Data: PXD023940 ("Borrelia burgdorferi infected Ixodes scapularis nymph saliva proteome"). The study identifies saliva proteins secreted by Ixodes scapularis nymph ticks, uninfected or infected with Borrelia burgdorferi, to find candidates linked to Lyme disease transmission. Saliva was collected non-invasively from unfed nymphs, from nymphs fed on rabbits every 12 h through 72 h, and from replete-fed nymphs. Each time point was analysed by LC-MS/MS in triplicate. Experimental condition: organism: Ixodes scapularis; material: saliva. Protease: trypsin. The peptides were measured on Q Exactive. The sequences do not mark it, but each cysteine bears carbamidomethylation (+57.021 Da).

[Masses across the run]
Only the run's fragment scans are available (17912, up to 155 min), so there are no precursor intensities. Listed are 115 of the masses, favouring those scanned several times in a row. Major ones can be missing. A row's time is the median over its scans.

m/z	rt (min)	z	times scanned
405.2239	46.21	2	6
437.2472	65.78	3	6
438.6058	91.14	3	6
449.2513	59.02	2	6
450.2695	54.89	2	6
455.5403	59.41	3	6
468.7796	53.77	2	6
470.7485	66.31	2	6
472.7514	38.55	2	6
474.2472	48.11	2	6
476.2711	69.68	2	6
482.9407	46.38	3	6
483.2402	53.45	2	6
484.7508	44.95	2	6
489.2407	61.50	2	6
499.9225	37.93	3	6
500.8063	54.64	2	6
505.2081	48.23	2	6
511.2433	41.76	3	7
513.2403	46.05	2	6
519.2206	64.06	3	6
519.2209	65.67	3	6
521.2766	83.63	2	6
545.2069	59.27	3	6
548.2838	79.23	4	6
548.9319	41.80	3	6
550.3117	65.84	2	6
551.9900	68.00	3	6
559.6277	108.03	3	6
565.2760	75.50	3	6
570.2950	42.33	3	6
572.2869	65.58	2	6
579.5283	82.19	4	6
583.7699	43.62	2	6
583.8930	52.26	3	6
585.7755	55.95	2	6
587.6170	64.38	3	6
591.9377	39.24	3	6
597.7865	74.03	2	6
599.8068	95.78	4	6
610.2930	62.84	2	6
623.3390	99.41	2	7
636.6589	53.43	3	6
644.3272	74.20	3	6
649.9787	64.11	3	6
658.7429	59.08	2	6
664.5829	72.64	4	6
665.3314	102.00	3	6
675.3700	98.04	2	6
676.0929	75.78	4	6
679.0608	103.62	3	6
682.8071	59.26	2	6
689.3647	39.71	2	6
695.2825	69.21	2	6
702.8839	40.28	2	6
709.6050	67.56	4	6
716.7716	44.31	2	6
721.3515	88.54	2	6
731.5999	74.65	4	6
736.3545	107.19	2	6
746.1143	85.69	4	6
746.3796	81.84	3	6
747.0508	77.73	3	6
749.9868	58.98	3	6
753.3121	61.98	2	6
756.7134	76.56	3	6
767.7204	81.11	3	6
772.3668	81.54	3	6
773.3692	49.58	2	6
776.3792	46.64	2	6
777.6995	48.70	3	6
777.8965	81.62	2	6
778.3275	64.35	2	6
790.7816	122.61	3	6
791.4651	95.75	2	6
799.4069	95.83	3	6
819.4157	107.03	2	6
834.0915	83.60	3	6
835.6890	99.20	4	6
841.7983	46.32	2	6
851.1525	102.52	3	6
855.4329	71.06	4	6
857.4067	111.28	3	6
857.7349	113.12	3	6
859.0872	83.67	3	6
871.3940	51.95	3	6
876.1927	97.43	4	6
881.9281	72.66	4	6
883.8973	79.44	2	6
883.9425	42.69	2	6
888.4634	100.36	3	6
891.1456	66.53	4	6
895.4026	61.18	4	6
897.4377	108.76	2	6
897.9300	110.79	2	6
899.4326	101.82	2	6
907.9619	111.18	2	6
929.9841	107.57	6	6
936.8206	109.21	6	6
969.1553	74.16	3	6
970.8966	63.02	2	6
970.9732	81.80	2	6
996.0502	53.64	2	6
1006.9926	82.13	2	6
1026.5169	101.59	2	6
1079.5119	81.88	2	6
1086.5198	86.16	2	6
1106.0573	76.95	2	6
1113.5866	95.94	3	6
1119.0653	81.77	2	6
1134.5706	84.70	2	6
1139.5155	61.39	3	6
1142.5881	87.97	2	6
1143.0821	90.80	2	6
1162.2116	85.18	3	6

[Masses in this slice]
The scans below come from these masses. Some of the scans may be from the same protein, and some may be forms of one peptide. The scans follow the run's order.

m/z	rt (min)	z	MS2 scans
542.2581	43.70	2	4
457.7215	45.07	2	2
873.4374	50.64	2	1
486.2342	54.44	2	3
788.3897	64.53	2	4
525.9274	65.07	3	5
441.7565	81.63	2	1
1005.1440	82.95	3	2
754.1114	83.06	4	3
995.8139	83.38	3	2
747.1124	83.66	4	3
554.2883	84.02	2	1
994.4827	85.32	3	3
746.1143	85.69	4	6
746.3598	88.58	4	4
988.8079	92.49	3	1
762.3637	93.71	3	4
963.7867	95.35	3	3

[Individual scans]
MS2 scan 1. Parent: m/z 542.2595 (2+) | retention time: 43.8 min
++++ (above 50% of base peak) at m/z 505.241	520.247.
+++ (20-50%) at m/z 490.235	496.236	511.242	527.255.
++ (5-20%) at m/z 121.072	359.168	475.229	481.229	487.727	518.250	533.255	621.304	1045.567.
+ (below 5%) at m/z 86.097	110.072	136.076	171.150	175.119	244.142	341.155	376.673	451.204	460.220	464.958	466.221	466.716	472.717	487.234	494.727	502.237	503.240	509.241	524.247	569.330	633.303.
Suggested sequence: unknown

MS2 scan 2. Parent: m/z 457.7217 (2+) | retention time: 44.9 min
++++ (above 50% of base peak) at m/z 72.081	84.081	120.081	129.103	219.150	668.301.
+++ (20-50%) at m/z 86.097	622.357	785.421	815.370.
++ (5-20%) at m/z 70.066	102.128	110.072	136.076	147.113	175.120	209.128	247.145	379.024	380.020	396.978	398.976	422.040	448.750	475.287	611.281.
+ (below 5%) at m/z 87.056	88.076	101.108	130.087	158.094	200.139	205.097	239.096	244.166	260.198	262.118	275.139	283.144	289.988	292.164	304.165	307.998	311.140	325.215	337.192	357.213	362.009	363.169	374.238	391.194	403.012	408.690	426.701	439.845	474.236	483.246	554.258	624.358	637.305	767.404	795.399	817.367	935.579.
Suggested sequence: VFGGYSER
Confidence: 99%
Annotated peaks: imm. V = 72.081 | imm. F = 120.081 | imm. Y = 136.076 | y1-NH3 = 158.094 | y1 = 175.120 | int(FG) = 205.097 | a2 = 219.150 | b2 = 247.145 | int(FGG) = 262.118 | b3 = 304.165 | y3 = 391.194 | y4 = 554.258 | b6 = 611.281 | y6 = 668.301 | y7 = 815.370

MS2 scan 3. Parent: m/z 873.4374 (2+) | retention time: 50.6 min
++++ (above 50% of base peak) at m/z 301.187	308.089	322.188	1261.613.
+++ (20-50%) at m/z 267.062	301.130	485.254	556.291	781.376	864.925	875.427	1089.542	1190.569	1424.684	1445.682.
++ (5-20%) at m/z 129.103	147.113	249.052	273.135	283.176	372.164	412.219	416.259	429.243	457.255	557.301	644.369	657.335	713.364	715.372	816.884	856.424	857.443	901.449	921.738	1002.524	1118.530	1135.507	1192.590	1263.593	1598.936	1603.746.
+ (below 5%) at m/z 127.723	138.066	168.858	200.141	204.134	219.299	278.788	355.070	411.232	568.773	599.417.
Suggested sequence: LAHYATSTWSAQQPGK
Confidence: 99%
Annotated peaks: y1-H2O = 129.103 | y1 = 147.113 | y2 = 204.134 | int(HY-CO) = 273.135 | y3-H2O = 283.176 | int(HY) = 301.130 | y3 = 301.187 | b3 = 322.188 | int(AHY) = 372.164 | y4-H2O = 411.232 | y4-NH3 = 412.219 | y4 = 429.243 | a4 = 457.255 | b4 = 485.254 | b5 = 556.291 | y5 = 557.301 | b6 = 657.335 | y7 = 715.372 | y14^2+ = 781.376 | y15^2+ = 816.884 | prec-NH3^2+ = 864.925 | y8 = 901.449 | y10 = 1089.542 | b10 = 1118.530 | y11 = 1190.569 | y12 = 1261.613 | y13 = 1424.684 | b13 = 1445.682

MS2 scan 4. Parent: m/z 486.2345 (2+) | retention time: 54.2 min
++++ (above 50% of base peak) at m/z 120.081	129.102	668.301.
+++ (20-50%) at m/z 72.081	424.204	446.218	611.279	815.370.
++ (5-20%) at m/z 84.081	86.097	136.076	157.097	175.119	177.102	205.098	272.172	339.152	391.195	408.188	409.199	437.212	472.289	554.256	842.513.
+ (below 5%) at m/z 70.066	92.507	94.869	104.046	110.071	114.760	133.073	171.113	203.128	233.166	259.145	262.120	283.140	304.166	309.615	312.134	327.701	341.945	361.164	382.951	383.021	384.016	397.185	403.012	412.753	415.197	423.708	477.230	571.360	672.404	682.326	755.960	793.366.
Relative to scan 2, this peptide measures about 57.03 Da heavier. Recurring here: that scan's y1, y3, y4 and y7. Moved by the same mass: scan 2's b2 to 304.166 (b3 here), b6 to 668.301 (b7 here).
Suggested sequence: GVFGGYSER
Confidence: 99%
Annotated peaks: imm. V = 72.081 | imm. F = 120.081 | a2 = 129.102 | imm. Y = 136.076 | b2 = 157.097 | y1 = 175.119 | int(FG-CO) = 177.102 | int(FG) = 205.098 | int(FGG) = 262.120 | b3 = 304.166 | y3 = 391.195 | y7^2+ = 408.188 | prec-H2O^2+ = 477.230 | y4 = 554.256 | y5 = 611.279 | b7 = 668.301 | y7 = 815.370

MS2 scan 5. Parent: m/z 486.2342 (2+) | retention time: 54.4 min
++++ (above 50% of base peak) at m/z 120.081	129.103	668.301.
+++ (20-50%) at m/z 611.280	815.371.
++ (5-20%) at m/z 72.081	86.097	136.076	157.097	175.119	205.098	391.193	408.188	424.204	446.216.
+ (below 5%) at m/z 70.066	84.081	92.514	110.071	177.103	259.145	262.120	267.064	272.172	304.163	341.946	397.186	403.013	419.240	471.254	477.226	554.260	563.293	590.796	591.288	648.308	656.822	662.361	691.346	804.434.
The same precursor as scan 4 and at about the same time. Shared peaks include that scan's b3, b7, y1, y3, y4, y5, y7 and y7^2+.
Suggested sequence: GVFGGYSER
Confidence: 99%
Annotated peaks: imm. V = 72.081 | imm. F = 120.081 | a2 = 129.103 | imm. Y = 136.076 | b2 = 157.097 | y1 = 175.119 | int(FG-CO) = 177.103 | int(FG) = 205.098 | int(FGG) = 262.120 | b3 = 304.163 | y3 = 391.193 | y7^2+ = 408.188 | prec-H2O^2+ = 477.226 | y4 = 554.260 | y5 = 611.280 | b7 = 668.301 | y7 = 815.371

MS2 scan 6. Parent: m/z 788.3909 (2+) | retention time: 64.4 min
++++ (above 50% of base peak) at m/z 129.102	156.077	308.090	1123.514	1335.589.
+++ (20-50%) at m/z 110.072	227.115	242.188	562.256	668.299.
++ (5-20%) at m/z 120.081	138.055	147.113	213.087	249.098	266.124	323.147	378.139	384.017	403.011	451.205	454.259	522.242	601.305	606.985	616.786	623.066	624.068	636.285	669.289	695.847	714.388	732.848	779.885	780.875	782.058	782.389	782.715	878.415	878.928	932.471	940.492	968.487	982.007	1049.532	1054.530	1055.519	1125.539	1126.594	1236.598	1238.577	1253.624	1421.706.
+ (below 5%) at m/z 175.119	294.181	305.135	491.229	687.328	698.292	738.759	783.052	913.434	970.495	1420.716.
Suggested sequence: ANHQANPEFLNLAH
Confidence: 99%
Annotated peaks: imm. H = 110.072 | imm. F = 120.081 | y1 = 156.077 | y2 = 227.115 | b3-H2O = 305.135 | b3 = 323.147 | b4 = 451.205 | b5 = 522.242 | b6 = 636.285 | y12-NH3^2+ = 687.328 | y12^2+ = 695.847 | y6 = 714.388 | prec-NH3^2+ = 779.885 | y8 = 940.492 | y9 = 1054.530 | y11 = 1253.624 | b13 = 1420.716

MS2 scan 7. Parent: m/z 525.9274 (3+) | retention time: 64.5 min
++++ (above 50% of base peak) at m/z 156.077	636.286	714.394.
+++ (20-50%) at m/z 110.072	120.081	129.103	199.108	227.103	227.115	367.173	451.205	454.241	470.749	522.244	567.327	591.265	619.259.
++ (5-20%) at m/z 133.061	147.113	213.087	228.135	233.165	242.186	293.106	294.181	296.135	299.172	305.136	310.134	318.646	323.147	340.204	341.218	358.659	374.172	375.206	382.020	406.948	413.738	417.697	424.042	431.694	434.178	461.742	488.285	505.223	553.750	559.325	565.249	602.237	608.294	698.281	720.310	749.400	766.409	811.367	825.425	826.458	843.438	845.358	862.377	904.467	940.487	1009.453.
The same neutral mass as scan 6, at another charge and at about the same time. The peaks in common include that scan's b3, b4, b5, b6, y1, y2, y6 and y8.
Suggested sequence: ANHQANPEFLNLAH
Confidence: 99%
Annotated peaks: imm. H = 110.072 | imm. F = 120.081 | y1 = 156.077 | int(PE-CO) = 199.108 | int(PE) = 227.103 | y2 = 227.115 | int(LN) = 228.135 | int(NLA) = 299.172 | b3-H2O = 305.136 | b6-NH3^2+ = 310.134 | b6^2+ = 318.646 | b3 = 323.147 | int(LNL) = 341.218 | b7-NH3^2+ = 358.659 | b7^2+ = 367.173 | int(PEF) = 374.172 | int(FLN) = 375.206 | b8^2+ = 431.694 | b4-NH3 = 434.178 | b4 = 451.205 | y4 = 454.241 | y8-H2O^2+ = 461.742 | y8^2+ = 470.749 | int(FLNL) = 488.285 | b9^2+ = 505.223 | b5 = 522.244 | y5 = 567.327 | a6 = 608.294 | b6-NH3 = 619.259 | b6 = 636.286 | y6 = 714.394 | y7-H2O = 825.425 | y7 = 843.438 | b8-NH3 = 845.358 | b8 = 862.377 | y8 = 940.487 | b9 = 1009.453

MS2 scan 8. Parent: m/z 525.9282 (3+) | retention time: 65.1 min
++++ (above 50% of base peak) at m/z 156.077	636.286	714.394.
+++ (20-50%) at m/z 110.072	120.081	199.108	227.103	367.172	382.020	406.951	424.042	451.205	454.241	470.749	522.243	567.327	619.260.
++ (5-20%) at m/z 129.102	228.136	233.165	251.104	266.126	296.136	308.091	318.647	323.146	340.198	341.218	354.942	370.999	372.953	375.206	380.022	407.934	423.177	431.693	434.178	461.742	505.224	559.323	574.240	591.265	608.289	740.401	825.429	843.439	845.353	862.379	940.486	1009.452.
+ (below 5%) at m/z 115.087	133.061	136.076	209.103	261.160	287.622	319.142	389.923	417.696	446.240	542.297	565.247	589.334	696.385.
Same precursor as scan 7. Shared peaks include scan 7's b9^2+, y1, y4, y5, y6, y7, y8 and y8^2+.
Suggested sequence: ANHQANPEFLNLAH
Confidence: 99%
Annotated peaks: imm. H = 110.072 | imm. F = 120.081 | y1 = 156.077 | int(PE-CO) = 199.108 | y2-H2O = 209.103 | int(PE) = 227.103 | int(LN) = 228.136 | int(FL-CO) = 233.165 | int(FL) = 261.160 | int(HQ) = 266.126 | b6^2+ = 318.647 | b3 = 323.146 | y3 = 340.198 | int(LNL) = 341.218 | b7^2+ = 367.172 | int(FLN) = 375.206 | b8-NH3^2+ = 423.177 | b8^2+ = 431.693 | b4-NH3 = 434.178 | b4 = 451.205 | y4 = 454.241 | y8-H2O^2+ = 461.742 | y8^2+ = 470.749 | b9^2+ = 505.224 | b5 = 522.243 | y5 = 567.327 | a6 = 608.289 | b6-NH3 = 619.260 | b6 = 636.286 | y6 = 714.394 | y7-H2O = 825.429 | y7 = 843.439 | b8-NH3 = 845.353 | b8 = 862.379 | y8 = 940.486 | b9 = 1009.452

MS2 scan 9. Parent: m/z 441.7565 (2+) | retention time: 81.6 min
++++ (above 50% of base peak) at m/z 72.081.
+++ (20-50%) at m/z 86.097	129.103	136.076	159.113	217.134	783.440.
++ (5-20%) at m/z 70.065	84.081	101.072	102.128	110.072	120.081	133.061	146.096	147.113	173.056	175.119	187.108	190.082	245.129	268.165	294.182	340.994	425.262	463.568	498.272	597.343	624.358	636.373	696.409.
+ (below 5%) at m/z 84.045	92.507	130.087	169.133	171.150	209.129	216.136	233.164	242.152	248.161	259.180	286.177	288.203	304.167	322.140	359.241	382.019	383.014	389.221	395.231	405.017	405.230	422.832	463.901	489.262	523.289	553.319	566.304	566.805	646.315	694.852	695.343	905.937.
Suggested sequence: VSVVGFFK
Confidence: 99%
Annotated peaks: imm. V = 72.081 | imm. K-NH3 = 84.081 | imm. F = 120.081 | y1-H2O = 129.103 | y1-NH3 = 130.087 | y1 = 147.113 | a2 = 159.113 | b2 = 187.108 | b3-H2O = 268.165 | b3 = 286.177 | y2 = 294.182 | int(VGF) = 304.167 | y4 = 498.272 | y5 = 597.343 | y6 = 696.409 | y7 = 783.440

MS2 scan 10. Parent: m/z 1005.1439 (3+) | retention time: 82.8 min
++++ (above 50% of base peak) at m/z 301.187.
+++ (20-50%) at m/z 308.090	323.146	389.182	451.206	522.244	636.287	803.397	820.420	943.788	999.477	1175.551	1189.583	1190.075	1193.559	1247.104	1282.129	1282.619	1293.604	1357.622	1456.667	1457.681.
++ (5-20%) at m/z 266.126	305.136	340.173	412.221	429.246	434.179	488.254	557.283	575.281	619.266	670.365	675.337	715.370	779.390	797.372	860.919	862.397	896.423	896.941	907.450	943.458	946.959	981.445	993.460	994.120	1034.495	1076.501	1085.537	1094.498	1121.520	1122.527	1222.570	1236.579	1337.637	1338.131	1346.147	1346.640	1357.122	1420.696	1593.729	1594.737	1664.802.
Against scan 3, this peptide measures about 1267.55 Da heavier. The peaks in common include scan 3's y3, y4 and y7.
Suggested sequence: ANHQANPEFLNLAHYATSTW[+31.9898]SAQQPGK
Confidence: 85%
Annotated peaks: int(HQ) = 266.126 | y3 = 301.187 | b3-H2O = 305.136 | b3 = 323.146 | y4-NH3 = 412.221 | y4 = 429.246 | b4-NH3 = 434.179 | b4 = 451.206 | b5 = 522.244 | b6-NH3 = 619.266 | b6 = 636.287 | b12^2+ = 675.337 | y7 = 715.370 | b14^2+ = 779.390 | y14^2+ = 797.372 | b15^2+ = 860.919 | b8 = 862.397 | b16^2+ = 896.423 | y25^3+ = 943.458 | y25^3+ iso1 = 943.788 | b17^2+ = 946.959 | prec-NH3^3+ = 999.477 | y9 = 1034.495 | y10 = 1121.520 | b10 = 1122.527 | y21^2+ = 1189.583 | y21^2+ iso1 = 1190.075 | b21^2+ = 1193.559 | y11 = 1222.570 | b11 = 1236.579 | y23^2+ = 1282.129 | y12 = 1293.604 | y24-NH3^2+ = 1337.637 | y24-NH3^2+ iso1 = 1338.131 | y24^2+ = 1346.147 | y24^2+ iso1 = 1346.640 | b24^2+ = 1357.122 | b24^2+ iso1 = 1357.622 | b13 = 1420.696 | y13 = 1456.667 | y13 iso1 = 1457.681 | y14 = 1593.729 | y14 iso1 = 1594.737

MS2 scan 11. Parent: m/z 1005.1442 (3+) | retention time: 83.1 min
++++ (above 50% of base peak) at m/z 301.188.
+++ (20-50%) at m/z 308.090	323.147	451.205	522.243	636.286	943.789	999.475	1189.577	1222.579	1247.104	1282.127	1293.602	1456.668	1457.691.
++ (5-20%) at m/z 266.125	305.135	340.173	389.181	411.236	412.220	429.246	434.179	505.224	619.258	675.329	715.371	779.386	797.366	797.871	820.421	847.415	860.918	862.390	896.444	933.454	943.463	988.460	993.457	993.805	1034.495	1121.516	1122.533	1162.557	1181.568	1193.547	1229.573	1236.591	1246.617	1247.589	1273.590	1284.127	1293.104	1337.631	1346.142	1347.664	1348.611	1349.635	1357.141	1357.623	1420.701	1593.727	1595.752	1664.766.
Same precursor as scan 10 and at about the same time. The peaks in common include scan 10's y11, y12, y13, y14, y14^2+, y21^2+, y23^2+ and y24^2+.
Suggested sequence: ANHQANPEFLNLAHYATSTW[+31.9898]SAQQPGK
Confidence: 90%
Annotated peaks: int(HQ) = 266.125 | y3 = 301.188 | b3-H2O = 305.135 | b3 = 323.147 | y4-H2O = 411.236 | y4-NH3 = 412.220 | y4 = 429.246 | b4-NH3 = 434.179 | b4 = 451.205 | b9^2+ = 505.224 | b5 = 522.243 | b6-NH3 = 619.258 | b6 = 636.286 | b12^2+ = 675.329 | y7 = 715.371 | b14^2+ = 779.386 | y14^2+ = 797.366 | y14^2+ iso1 = 797.871 | b15^2+ = 860.918 | b8 = 862.390 | b16^2+ = 896.444 | y8 = 933.454 | prec-NH3^3+ = 999.475 | y9 = 1034.495 | y10 = 1121.516 | b10 = 1122.533 | y21^2+ = 1189.577 | b21^2+ = 1193.547 | y11 = 1222.579 | b11 = 1236.591 | y22^2+ = 1246.617 | y23-NH3^2+ = 1273.590 | y23^2+ = 1282.127 | b23^2+ = 1293.104 | y12 = 1293.602 | y24-NH3^2+ = 1337.631 | y24^2+ = 1346.142 | b24-NH3^2+ = 1348.611 | b12 = 1349.635 | b24^2+ = 1357.141 | b13 = 1420.701 | y13 = 1456.668 | y14 = 1593.727 | y15 = 1664.766

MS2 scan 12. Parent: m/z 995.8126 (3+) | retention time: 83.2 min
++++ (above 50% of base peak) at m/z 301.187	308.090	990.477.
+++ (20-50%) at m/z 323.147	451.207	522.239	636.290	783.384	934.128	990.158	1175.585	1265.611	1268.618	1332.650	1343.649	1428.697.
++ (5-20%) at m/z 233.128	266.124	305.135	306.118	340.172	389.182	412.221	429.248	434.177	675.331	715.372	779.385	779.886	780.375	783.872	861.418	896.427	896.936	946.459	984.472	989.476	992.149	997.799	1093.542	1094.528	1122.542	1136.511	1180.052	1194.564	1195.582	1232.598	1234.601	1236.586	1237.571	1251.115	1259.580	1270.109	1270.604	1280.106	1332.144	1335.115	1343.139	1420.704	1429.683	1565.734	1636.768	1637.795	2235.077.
Relative to scan 10, the neutral mass is about 27.99 Da lighter. The peaks in common include scan 10's b11, b12^2+, b13, b14^2+, b16^2+, y3, y4 and y7. Shifted by that mass, divided by the ion's charge: that scan's b24^2+ to 1343.139, y10 to 1093.542, y11 to 1194.564, y12 to 1265.611, y13 to 1428.697.
Suggested sequence: ANHQANPEFLNLAHYATSTW[+3.9949]SAQQPGK
Confidence: 85%
Annotated peaks: int(HQ) = 266.124 | y3 = 301.187 | b3-H2O = 305.135 | b3-NH3 = 306.118 | b3 = 323.147 | y4-NH3 = 412.221 | y4 = 429.248 | b4-NH3 = 434.177 | b4 = 451.207 | b5 = 522.239 | b6 = 636.290 | b12^2+ = 675.331 | y7 = 715.372 | b14^2+ = 779.385 | b14^2+ iso1 = 779.886 | y14^2+ = 783.384 | b16^2+ = 896.427 | b16^2+ iso1 = 896.936 | y25^3+ = 934.128 | y9-NH3 = 989.476 | b18^2+ = 990.477 | y10 = 1093.542 | b10 = 1122.542 | y21^2+ = 1175.585 | y11 = 1194.564 | y22^2+ = 1232.598 | b11 = 1236.586 | y23-NH3^2+ = 1259.580 | y12 = 1265.611 | b23-H2O^2+ = 1270.109 | b23-NH3^2+ = 1270.604 | y24^2+ = 1332.144 | b12-NH3 = 1332.650 | b24^2+ = 1343.139 | b24^2+ iso1 = 1343.649 | b13 = 1420.704 | y13 = 1428.697 | y14 = 1565.734 | y15 = 1636.768 | y20-H2O = 2235.077

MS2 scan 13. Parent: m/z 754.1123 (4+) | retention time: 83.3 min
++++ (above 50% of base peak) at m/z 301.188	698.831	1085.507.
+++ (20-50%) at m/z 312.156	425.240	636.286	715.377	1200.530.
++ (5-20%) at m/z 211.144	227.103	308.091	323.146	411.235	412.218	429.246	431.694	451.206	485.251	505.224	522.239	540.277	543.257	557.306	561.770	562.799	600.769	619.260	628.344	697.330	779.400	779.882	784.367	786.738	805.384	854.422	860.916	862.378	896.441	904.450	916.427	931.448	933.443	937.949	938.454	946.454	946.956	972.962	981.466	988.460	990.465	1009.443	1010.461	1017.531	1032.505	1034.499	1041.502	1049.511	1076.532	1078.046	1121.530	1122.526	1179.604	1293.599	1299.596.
The same neutral mass as scan 11, at another charge and at about the same time. Shared peaks include scan 11's b16^2+, y3, y4, y7, y8, y9, y10 and y12.
Suggested sequence: ANHQANPEFLNLAHYATSTW[+31.9898]SAQQPGK
Confidence: 90%
Annotated peaks: int(PE) = 227.103 | y3 = 301.188 | b3 = 323.146 | y4-H2O = 411.235 | y4-NH3 = 412.218 | y4 = 429.246 | b8^2+ = 431.694 | b4 = 451.206 | int(LAHY) = 485.251 | b9^2+ = 505.224 | b5 = 522.239 | y5-NH3 = 540.277 | y5 = 557.306 | b10^2+ = 561.770 | b6-NH3 = 619.260 | y6 = 628.344 | b6 = 636.286 | y7 = 715.377 | b15^2+ = 860.916 | b8 = 862.378 | b16^2+ = 896.441 | y8-NH3 = 916.427 | y8 = 933.443 | b17-H2O^2+ = 937.949 | b17-NH3^2+ = 938.454 | y17^2+ = 946.454 | b17^2+ = 946.956 | y26^3+ = 981.466 | b18^2+ = 990.465 | b9 = 1009.443 | y9 = 1034.499 | y19^2+ = 1076.532 | y10 = 1121.530 | b10 = 1122.526 | y12 = 1293.599

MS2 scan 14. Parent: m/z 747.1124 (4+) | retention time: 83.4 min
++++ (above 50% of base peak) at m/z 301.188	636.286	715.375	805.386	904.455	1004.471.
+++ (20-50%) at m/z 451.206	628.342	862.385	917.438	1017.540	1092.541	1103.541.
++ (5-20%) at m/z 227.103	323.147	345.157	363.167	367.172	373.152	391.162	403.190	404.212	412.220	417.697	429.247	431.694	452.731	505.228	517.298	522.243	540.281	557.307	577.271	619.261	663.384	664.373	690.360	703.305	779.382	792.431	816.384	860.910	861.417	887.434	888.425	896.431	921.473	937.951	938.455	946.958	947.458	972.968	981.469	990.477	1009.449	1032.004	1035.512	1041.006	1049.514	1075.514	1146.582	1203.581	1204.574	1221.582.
The same neutral mass as scan 12, in a different charge state and at about the same time. Recurring here: scan 12's b5, b6, b14^2+, b16^2+, b18^2+, y3, y4 and y7.
Suggested sequence: ANHQANPEFLNLAHYATSTW[+3.9949]SAQQPGK
Confidence: 90%
Annotated peaks: int(PE) = 227.103 | y3 = 301.188 | b3 = 323.147 | b7^2+ = 367.172 | y4-NH3 = 412.220 | y4 = 429.247 | b8^2+ = 431.694 | b4 = 451.206 | b9^2+ = 505.228 | b5 = 522.243 | y5-NH3 = 540.281 | y5 = 557.307 | b6-NH3 = 619.261 | y6 = 628.342 | b6 = 636.286 | y7 = 715.375 | b14^2+ = 779.382 | b15^2+ = 860.910 | b15^2+ iso1 = 861.417 | b8 = 862.385 | y8-H2O = 887.434 | y24^3+ = 888.425 | b16^2+ = 896.431 | b17-H2O^2+ = 937.951 | b17-NH3^2+ = 938.455 | b17^2+ = 946.958 | b17^2+ iso1 = 947.458 | b18-H2O^2+ = 981.469 | b18^2+ = 990.477 | b9 = 1009.449 | b19-H2O^2+ = 1032.004 | b19^2+ = 1041.006 | y10-H2O = 1075.514

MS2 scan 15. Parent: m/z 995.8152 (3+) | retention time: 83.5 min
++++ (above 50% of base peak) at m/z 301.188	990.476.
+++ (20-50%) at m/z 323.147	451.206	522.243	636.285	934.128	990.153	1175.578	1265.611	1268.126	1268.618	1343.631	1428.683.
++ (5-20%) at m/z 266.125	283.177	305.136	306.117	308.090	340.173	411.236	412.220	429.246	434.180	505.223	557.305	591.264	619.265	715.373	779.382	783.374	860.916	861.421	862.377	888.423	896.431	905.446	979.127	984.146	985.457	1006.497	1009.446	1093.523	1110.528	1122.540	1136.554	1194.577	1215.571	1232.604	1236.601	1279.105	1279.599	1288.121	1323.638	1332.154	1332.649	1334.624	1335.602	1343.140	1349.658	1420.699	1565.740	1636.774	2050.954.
Same neutral mass as scan 14, at another charge and at about the same time. The peaks in common include scan 14's b14^2+, b15^2+, b16^2+, b18^2+, y3, y4, y5 and y7.
Suggested sequence: ANHQANPEFLNLAHYATSTW[+3.9949]SAQQPGK
Confidence: 90%
Annotated peaks: int(HQ) = 266.125 | y3-H2O = 283.177 | y3 = 301.188 | b3-H2O = 305.136 | b3-NH3 = 306.117 | b3 = 323.147 | y4-H2O = 411.236 | y4-NH3 = 412.220 | y4 = 429.246 | b4-NH3 = 434.180 | b4 = 451.206 | b9^2+ = 505.223 | b5 = 522.243 | y5 = 557.305 | b6-NH3 = 619.265 | b6 = 636.285 | y7 = 715.373 | b14^2+ = 779.382 | y14^2+ = 783.374 | b15^2+ = 860.916 | b15^2+ iso1 = 861.421 | b8 = 862.377 | y8-NH3 = 888.423 | b16^2+ = 896.431 | y8 = 905.446 | prec-NH3^3+ = 990.153 | b18^2+ = 990.476 | y9 = 1006.497 | b9 = 1009.446 | y10 = 1093.523 | b10 = 1122.540 | y21^2+ = 1175.578 | y11 = 1194.577 | y22^2+ = 1232.604 | y12 = 1265.611 | y23^2+ = 1268.126 | y23^2+ iso1 = 1268.618 | b23^2+ = 1279.105 | b23^2+ iso1 = 1279.599 | y24-NH3^2+ = 1323.638 | y24^2+ = 1332.154 | b12-NH3 = 1332.649 | b24-NH3^2+ = 1334.624 | b24^2+ = 1343.140 | b24^2+ iso1 = 1343.631 | b12 = 1349.658 | b13 = 1420.699 | y13 = 1428.683 | y14 = 1565.740 | y15 = 1636.774

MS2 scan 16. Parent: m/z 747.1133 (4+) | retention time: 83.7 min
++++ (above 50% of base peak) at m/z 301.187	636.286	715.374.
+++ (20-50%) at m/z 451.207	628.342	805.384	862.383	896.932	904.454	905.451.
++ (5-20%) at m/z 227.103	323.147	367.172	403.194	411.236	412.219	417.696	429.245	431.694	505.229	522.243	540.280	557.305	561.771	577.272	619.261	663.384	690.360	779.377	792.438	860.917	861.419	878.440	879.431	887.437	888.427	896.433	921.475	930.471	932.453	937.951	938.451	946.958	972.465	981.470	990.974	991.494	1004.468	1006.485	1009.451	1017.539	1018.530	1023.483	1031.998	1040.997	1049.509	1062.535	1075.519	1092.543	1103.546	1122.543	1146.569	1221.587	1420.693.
Same neutral mass as scan 15, at another charge and at about the same time. Recurring here: scan 15's b14^2+, b15^2+, b16^2+, y3, y4, y5, y7 and y8.
Suggested sequence: ANHQANPEFLNLAHYATSTW[+3.9949]SAQQPGK
Confidence: 90%
Annotated peaks: int(PE) = 227.103 | y3 = 301.187 | b3 = 323.147 | b7^2+ = 367.172 | y4-H2O = 411.236 | y4-NH3 = 412.219 | y4 = 429.245 | b8^2+ = 431.694 | b4 = 451.207 | b9^2+ = 505.229 | b5 = 522.243 | y5-NH3 = 540.280 | y5 = 557.305 | b10^2+ = 561.771 | b6-NH3 = 619.261 | y6 = 628.342 | b6 = 636.286 | y7 = 715.374 | b14^2+ = 779.377 | b15^2+ = 860.917 | b15^2+ iso1 = 861.419 | b8 = 862.383 | y8-H2O = 887.437 | y24^3+ = 888.427 | b16^2+ = 896.433 | b16^2+ iso1 = 896.932 | y8 = 905.451 | y17^2+ = 932.453 | b17-H2O^2+ = 937.951 | b17-NH3^2+ = 938.451 | b17^2+ = 946.958 | b18-H2O^2+ = 981.470 | b9 = 1009.451 | b19-H2O^2+ = 1031.998 | b19^2+ = 1040.997 | y19^2+ = 1062.535 | y10-H2O = 1075.519 | b10 = 1122.543 | b13 = 1420.693

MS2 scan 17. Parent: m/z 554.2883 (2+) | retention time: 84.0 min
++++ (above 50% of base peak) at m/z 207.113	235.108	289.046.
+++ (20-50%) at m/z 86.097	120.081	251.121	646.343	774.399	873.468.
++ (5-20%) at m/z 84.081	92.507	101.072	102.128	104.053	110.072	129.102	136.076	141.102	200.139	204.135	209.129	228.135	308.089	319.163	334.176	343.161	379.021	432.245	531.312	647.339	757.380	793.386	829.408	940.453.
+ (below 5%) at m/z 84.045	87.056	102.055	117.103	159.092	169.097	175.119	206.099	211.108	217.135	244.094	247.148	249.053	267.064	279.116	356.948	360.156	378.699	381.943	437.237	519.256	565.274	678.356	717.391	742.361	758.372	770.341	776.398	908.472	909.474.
Suggested sequence: SFVQDVLDGK
Confidence: 99%
Annotated peaks: imm. Q-NH3 = 84.045 | imm. K-NH3 = 84.081 | imm. L/I = 86.097 | imm. Q = 101.072 | imm. F = 120.081 | y1-H2O = 129.102 | int(VQ-CO) = 200.139 | y2 = 204.135 | a2 = 207.113 | int(VQ) = 228.135 | b2 = 235.108 | int(QD) = 244.094 | y3 = 319.163 | b3 = 334.176 | int(VQD) = 343.161 | y7-H2O^2+ = 378.699 | y4 = 432.245 | y8^2+ = 437.237 | y5 = 531.312 | y6 = 646.343 | y7-NH3 = 757.380 | y7 = 774.399 | y8 = 873.468

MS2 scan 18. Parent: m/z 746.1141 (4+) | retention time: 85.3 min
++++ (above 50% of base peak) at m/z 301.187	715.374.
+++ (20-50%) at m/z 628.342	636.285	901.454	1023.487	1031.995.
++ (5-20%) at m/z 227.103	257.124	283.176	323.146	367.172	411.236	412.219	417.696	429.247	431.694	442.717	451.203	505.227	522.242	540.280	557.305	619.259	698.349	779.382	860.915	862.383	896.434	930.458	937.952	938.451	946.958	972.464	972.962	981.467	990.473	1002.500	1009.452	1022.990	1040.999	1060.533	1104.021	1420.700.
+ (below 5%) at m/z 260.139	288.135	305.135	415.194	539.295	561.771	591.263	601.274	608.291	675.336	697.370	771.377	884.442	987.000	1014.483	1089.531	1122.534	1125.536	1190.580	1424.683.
Relative to scan 12, this peptide measures about 3.99 Da lighter. Recurring here: that scan's b12^2+, b13, b14^2+, b16^2+, b18^2+, y3, y4 and y7. Shifted by that mass: scan 12's y10 to 1089.531, y11 to 1190.580, y13 to 1424.683.
Suggested sequence: ANHQANPEFLNLAHYATSTWSAQQPGK
Confidence: 99%
Annotated peaks: int(PE) = 227.103 | int(QQ) = 257.124 | int(TW-CO) = 260.139 | y3-H2O = 283.176 | int(TW) = 288.135 | y3 = 301.187 | b3-H2O = 305.135 | b3 = 323.146 | b7^2+ = 367.172 | y4-H2O = 411.236 | y4-NH3 = 412.219 | int(SAQQ) = 415.194 | y4 = 429.247 | b8^2+ = 431.694 | y8-NH3^2+ = 442.717 | b4 = 451.203 | b9^2+ = 505.227 | b5 = 522.242 | y5-NH3 = 540.280 | y5 = 557.305 | b10^2+ = 561.771 | a6 = 608.291 | b6-NH3 = 619.259 | y6 = 628.342 | b6 = 636.285 | b12^2+ = 675.336 | y7-H2O = 697.370 | y7-NH3 = 698.349 | y7 = 715.374 | b14^2+ = 779.382 | b15^2+ = 860.915 | b8 = 862.383 | b16^2+ = 896.434 | y8 = 901.454 | y17^2+ = 930.458 | b17-H2O^2+ = 937.952 | b17-NH3^2+ = 938.451 | b17^2+ = 946.958 | b18-H2O^2+ = 981.467 | y18^2+ = 987.000 | b18^2+ = 990.473 | y9 = 1002.500 | b9 = 1009.452 | b19-H2O^2+ = 1031.995 | b19^2+ = 1040.999 | y19^2+ = 1060.533 | y10 = 1089.531 | b10 = 1122.534 | y11 = 1190.580 | b13 = 1420.700 | y13 = 1424.683

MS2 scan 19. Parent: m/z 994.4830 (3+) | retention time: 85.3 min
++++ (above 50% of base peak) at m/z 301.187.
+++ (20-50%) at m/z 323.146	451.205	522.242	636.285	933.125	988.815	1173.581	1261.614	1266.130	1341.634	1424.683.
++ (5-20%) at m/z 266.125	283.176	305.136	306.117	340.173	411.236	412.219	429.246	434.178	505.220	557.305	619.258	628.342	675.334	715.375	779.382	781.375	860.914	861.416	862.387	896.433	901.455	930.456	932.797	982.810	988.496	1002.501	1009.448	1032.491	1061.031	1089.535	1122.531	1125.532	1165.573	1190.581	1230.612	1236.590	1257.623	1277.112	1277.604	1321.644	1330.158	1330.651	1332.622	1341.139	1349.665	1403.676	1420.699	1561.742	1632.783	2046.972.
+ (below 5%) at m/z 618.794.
Same neutral mass as scan 18, at another charge and at about the same time. The peaks in common include that scan's y6, y7, y8, y9, y10, y11, y13 and y17^2+.
Suggested sequence: ANHQANPEFLNLAHYATSTWSAQQPGK
Confidence: 99%
Annotated peaks: int(HQ) = 266.125 | y3-H2O = 283.176 | y3 = 301.187 | b3-H2O = 305.136 | b3-NH3 = 306.117 | b3 = 323.146 | y4-H2O = 411.236 | y4-NH3 = 412.219 | y4 = 429.246 | b4-NH3 = 434.178 | b4 = 451.205 | b5 = 522.242 | y5 = 557.305 | b11^2+ = 618.794 | b6-NH3 = 619.258 | y6 = 628.342 | b6 = 636.285 | b12^2+ = 675.334 | y7 = 715.375 | b14^2+ = 779.382 | y14^2+ = 781.375 | b15^2+ = 860.914 | b15^2+ iso1 = 861.416 | b8 = 862.387 | b16^2+ = 896.433 | y8 = 901.455 | y17^2+ = 930.456 | prec-NH3^3+ = 988.815 | y9 = 1002.501 | b9 = 1009.448 | b19-NH3^2+ = 1032.491 | y10 = 1089.535 | b10 = 1122.531 | b20-NH3^2+ = 1125.532 | y21^2+ = 1173.581 | y11 = 1190.581 | y22^2+ = 1230.612 | y12 = 1261.614 | y23^2+ = 1266.130 | b23^2+ = 1277.112 | b23^2+ iso1 = 1277.604 | y24-NH3^2+ = 1321.644 | y24^2+ = 1330.158 | y24^2+ iso1 = 1330.651 | b24^2+ = 1341.139 | b24^2+ iso1 = 1341.634 | b12 = 1349.665 | b13-NH3 = 1403.676 | b13 = 1420.699 | y13 = 1424.683 | y14 = 1561.742 | y15 = 1632.783

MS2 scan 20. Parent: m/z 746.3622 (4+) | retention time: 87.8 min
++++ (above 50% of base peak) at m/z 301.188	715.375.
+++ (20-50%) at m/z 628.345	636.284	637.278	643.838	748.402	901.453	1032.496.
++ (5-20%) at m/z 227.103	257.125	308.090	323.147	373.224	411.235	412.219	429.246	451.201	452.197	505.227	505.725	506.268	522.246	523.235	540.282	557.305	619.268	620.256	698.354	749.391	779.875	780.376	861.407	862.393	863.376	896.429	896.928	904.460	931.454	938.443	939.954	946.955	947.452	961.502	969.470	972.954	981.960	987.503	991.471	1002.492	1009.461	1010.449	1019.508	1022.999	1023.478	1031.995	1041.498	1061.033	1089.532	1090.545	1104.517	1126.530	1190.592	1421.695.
Against scan 18, this peptide measures about 0.99 Da heavier. The peaks in common include scan 18's y4, y5, y6, y7, y8, y9, y10 and y11. Shifted by that mass, divided by the ion's charge: scan 18's b13 to 1421.695, b14^2+ to 779.875, b15^2+ to 861.407, b16^2+ to 896.928, b17^2+ to 947.452.
Suggested sequence: ANHQANPEFLN[+0.9840]LAHYATSTWSAQQPGK
Confidence: 90%
Annotated peaks: int(PE) = 227.103 | int(QQ) = 257.125 | y3 = 301.188 | b3 = 323.147 | y4-H2O = 411.235 | y4-NH3 = 412.219 | y4 = 429.246 | b4 = 451.201 | b9^2+ = 505.227 | b9^2+ iso1 = 505.725 | b5 = 522.246 | y5-NH3 = 540.282 | y5 = 557.305 | b6-NH3 = 619.268 | y6 = 628.345 | b6 = 636.284 | y7-NH3 = 698.354 | y7 = 715.375 | b14^2+ = 779.875 | b14^2+ iso1 = 780.376 | b15^2+ = 861.407 | b8 = 862.393 | b16^2+ = 896.928 | y8 = 901.453 | b17-H2O^2+ = 938.443 | b17^2+ = 947.452 | b18-H2O^2+ = 981.960 | y18^2+ = 987.503 | y9 = 1002.492 | b9 = 1009.461 | b19-H2O^2+ = 1032.496 | b19^2+ = 1041.498 | y19^2+ = 1061.033 | y10 = 1089.532 | b10-H2O = 1104.517 | y11 = 1190.592 | b13 = 1421.695

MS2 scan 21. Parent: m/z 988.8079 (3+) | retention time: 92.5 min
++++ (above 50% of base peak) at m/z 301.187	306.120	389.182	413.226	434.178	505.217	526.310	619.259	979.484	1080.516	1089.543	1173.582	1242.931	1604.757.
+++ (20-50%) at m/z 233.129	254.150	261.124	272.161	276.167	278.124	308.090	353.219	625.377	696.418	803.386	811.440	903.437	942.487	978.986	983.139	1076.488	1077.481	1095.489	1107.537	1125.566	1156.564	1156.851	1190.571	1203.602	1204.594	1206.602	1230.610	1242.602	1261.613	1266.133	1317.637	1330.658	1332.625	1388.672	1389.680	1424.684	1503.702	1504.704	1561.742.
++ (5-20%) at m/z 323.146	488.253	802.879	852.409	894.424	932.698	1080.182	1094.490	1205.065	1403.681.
Suggested sequence: AN[-17.0265]HQANPEFLNLAHYATSTWSAQQPGK
Confidence: 30%
Alternative assignments: ANHQ[-17.0265]ANPEFLNLAHYATSTWSAQQPGK (prob. 5%)
Annotated peaks under the best match: a3 = 278.124 | y3 = 301.187 | b3 = 306.120 | b4 = 434.178 | b5 = 505.217 | b6 = 619.259 | b15^2+ = 852.409 | prec-NH3^3+ = 983.139 | y10 = 1089.543 | y21^2+ = 1173.582 | y11 = 1190.571 | y22^2+ = 1230.610 | y12 = 1261.613 | y23^2+ = 1266.133 | b12 = 1332.625 | y25-H2O^2+ = 1389.680 | b13 = 1403.681 | y13 = 1424.684 | y14 = 1561.742

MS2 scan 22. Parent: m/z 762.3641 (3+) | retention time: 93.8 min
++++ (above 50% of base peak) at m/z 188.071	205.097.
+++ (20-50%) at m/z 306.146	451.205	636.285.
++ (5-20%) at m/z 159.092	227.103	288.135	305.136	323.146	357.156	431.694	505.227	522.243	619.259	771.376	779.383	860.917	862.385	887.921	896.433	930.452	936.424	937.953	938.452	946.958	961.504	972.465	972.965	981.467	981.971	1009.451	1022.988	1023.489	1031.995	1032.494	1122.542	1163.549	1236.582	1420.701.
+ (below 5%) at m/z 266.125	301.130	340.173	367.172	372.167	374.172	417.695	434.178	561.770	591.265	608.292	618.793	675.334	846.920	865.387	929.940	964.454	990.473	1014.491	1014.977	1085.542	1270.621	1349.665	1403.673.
Relative to scan 19, the neutral mass is about 696.36 Da lighter. The peaks in common include scan 19's b10, b11^2+, b12, b12^2+, b13, b14^2+, b15^2+ and b16^2+. Shifted by that mass, divided by the ion's charge: that scan's y8 to 205.097 (y1 here), y9 to 306.146 (y2 here), y14 to 865.387 (y7 here), y15 to 936.424 (y8 here), y24^2+ to 981.971 (y17^2+ here).
Suggested sequence: ANHQANPEFLNLAHYATSTW
Confidence: 99%
Annotated peaks: imm. W = 159.092 | y1 = 205.097 | int(PE) = 227.103 | int(HQ) = 266.125 | y2-H2O = 288.135 | int(HY) = 301.130 | b3-H2O = 305.136 | y2 = 306.146 | b3 = 323.146 | b7^2+ = 367.172 | int(AHY) = 372.167 | int(PEF) = 374.172 | b8^2+ = 431.694 | b4-NH3 = 434.178 | b4 = 451.205 | b9^2+ = 505.227 | b5 = 522.243 | b10^2+ = 561.770 | a6 = 608.292 | b11^2+ = 618.793 | b6-NH3 = 619.259 | b6 = 636.285 | b12^2+ = 675.334 | b14^2+ = 779.383 | b15^2+ = 860.917 | b8 = 862.385 | y7 = 865.387 | b16-NH3^2+ = 887.921 | b16^2+ = 896.433 | y8 = 936.424 | b17-H2O^2+ = 937.953 | b17-NH3^2+ = 938.452 | b17^2+ = 946.958 | y17-H2O^2+ = 972.965 | b18-H2O^2+ = 981.467 | y17^2+ = 981.971 | b18^2+ = 990.473 | b9 = 1009.451 | b19-H2O^2+ = 1031.995 | b19-H2O^2+ iso1 = 1032.494 | b10 = 1122.542 | y10 = 1163.549 | b11 = 1236.582 | b12 = 1349.665 | b13-NH3 = 1403.673 | b13 = 1420.701

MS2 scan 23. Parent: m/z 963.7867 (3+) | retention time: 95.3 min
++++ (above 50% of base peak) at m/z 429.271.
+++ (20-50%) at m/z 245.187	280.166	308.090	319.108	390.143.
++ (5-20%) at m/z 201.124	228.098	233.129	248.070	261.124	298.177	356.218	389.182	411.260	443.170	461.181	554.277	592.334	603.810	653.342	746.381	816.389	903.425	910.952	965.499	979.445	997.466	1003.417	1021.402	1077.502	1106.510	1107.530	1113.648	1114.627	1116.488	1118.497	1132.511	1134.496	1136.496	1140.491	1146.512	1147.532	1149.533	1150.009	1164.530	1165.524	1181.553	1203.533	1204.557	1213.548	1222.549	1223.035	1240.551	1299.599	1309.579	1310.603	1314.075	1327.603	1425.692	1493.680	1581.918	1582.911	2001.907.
Suggested sequence: unidentified

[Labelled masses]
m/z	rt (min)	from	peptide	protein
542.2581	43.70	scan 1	unlabelled	-
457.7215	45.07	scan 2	VFGGYSER	IscW_ISCW018603 (or a close relative)
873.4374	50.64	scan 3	LAHYATSTWSAQQPGK	IscW_ISCW018603 (or a close relative)
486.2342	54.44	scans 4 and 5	GVFGGYSER	IscW_ISCW018603 (or a close relative)
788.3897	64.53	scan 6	ANHQANPEFLNLAH	IscW_ISCW018603 (or a close relative)
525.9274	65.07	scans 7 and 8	ANHQANPEFLNLAH	IscW_ISCW018603 (or a close relative)
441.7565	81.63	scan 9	VSVVGFFK	Protein disulfide-isomerase (B7Q9F1)
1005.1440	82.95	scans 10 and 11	ANHQANPEFLNLAHYATSTW[+31.9898]SAQQPGK	IscW_ISCW018603 (or a close relative)
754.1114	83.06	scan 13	ANHQANPEFLNLAHYATSTW[+31.9898]SAQQPGK	IscW_ISCW018603 (or a close relative)
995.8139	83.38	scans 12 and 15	ANHQANPEFLNLAHYATSTW[+3.9949]SAQQPGK	IscW_ISCW018603 (or a close relative)
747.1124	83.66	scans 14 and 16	ANHQANPEFLNLAHYATSTW[+3.9949]SAQQPGK	IscW_ISCW018603 (or a close relative)
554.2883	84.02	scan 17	SFVQDVLDGK	Protein disulfide-isomerase (B7Q9F1)
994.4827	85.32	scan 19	ANHQANPEFLNLAHYATSTWSAQQPGK	IscW_ISCW018603 (or a close relative)
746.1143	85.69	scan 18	ANHQANPEFLNLAHYATSTWSAQQPGK	IscW_ISCW018603 (or a close relative)
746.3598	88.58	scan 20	ANHQANPEFLN[+0.9840]LAHYATSTWSAQQPGK	IscW_ISCW018603 (or a close relative)
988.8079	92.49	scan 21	AN[-17.0265]HQANPEFLNLAHYATSTWSAQQPGK (only a guess)	IscW_ISCW018603 (or a close relative), if the peptide is right
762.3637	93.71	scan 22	ANHQANPEFLNLAHYATSTW	IscW_ISCW018603 (or a close relative)
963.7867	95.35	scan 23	unlabelled	-

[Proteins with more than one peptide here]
- Scans 2, 3, 4, 5, 6, 7, 8, 10, 11, 12, 13, 14, 15, 16, 18, 19, 20 and 22: 6 peptides of Salivary cystatin-L (IscW_ISCW018603, B7PKZ2). These scans cover residues 21-56 of its 133 residues. Each could also come from a close relative. Scan 21 may belong here too.
- Scans 9 and 17: 2 peptides of Protein disulfide-isomerase (8037869, B7Q9F1). These scans cover residues 153-160 and 339-348 of its 500 residues.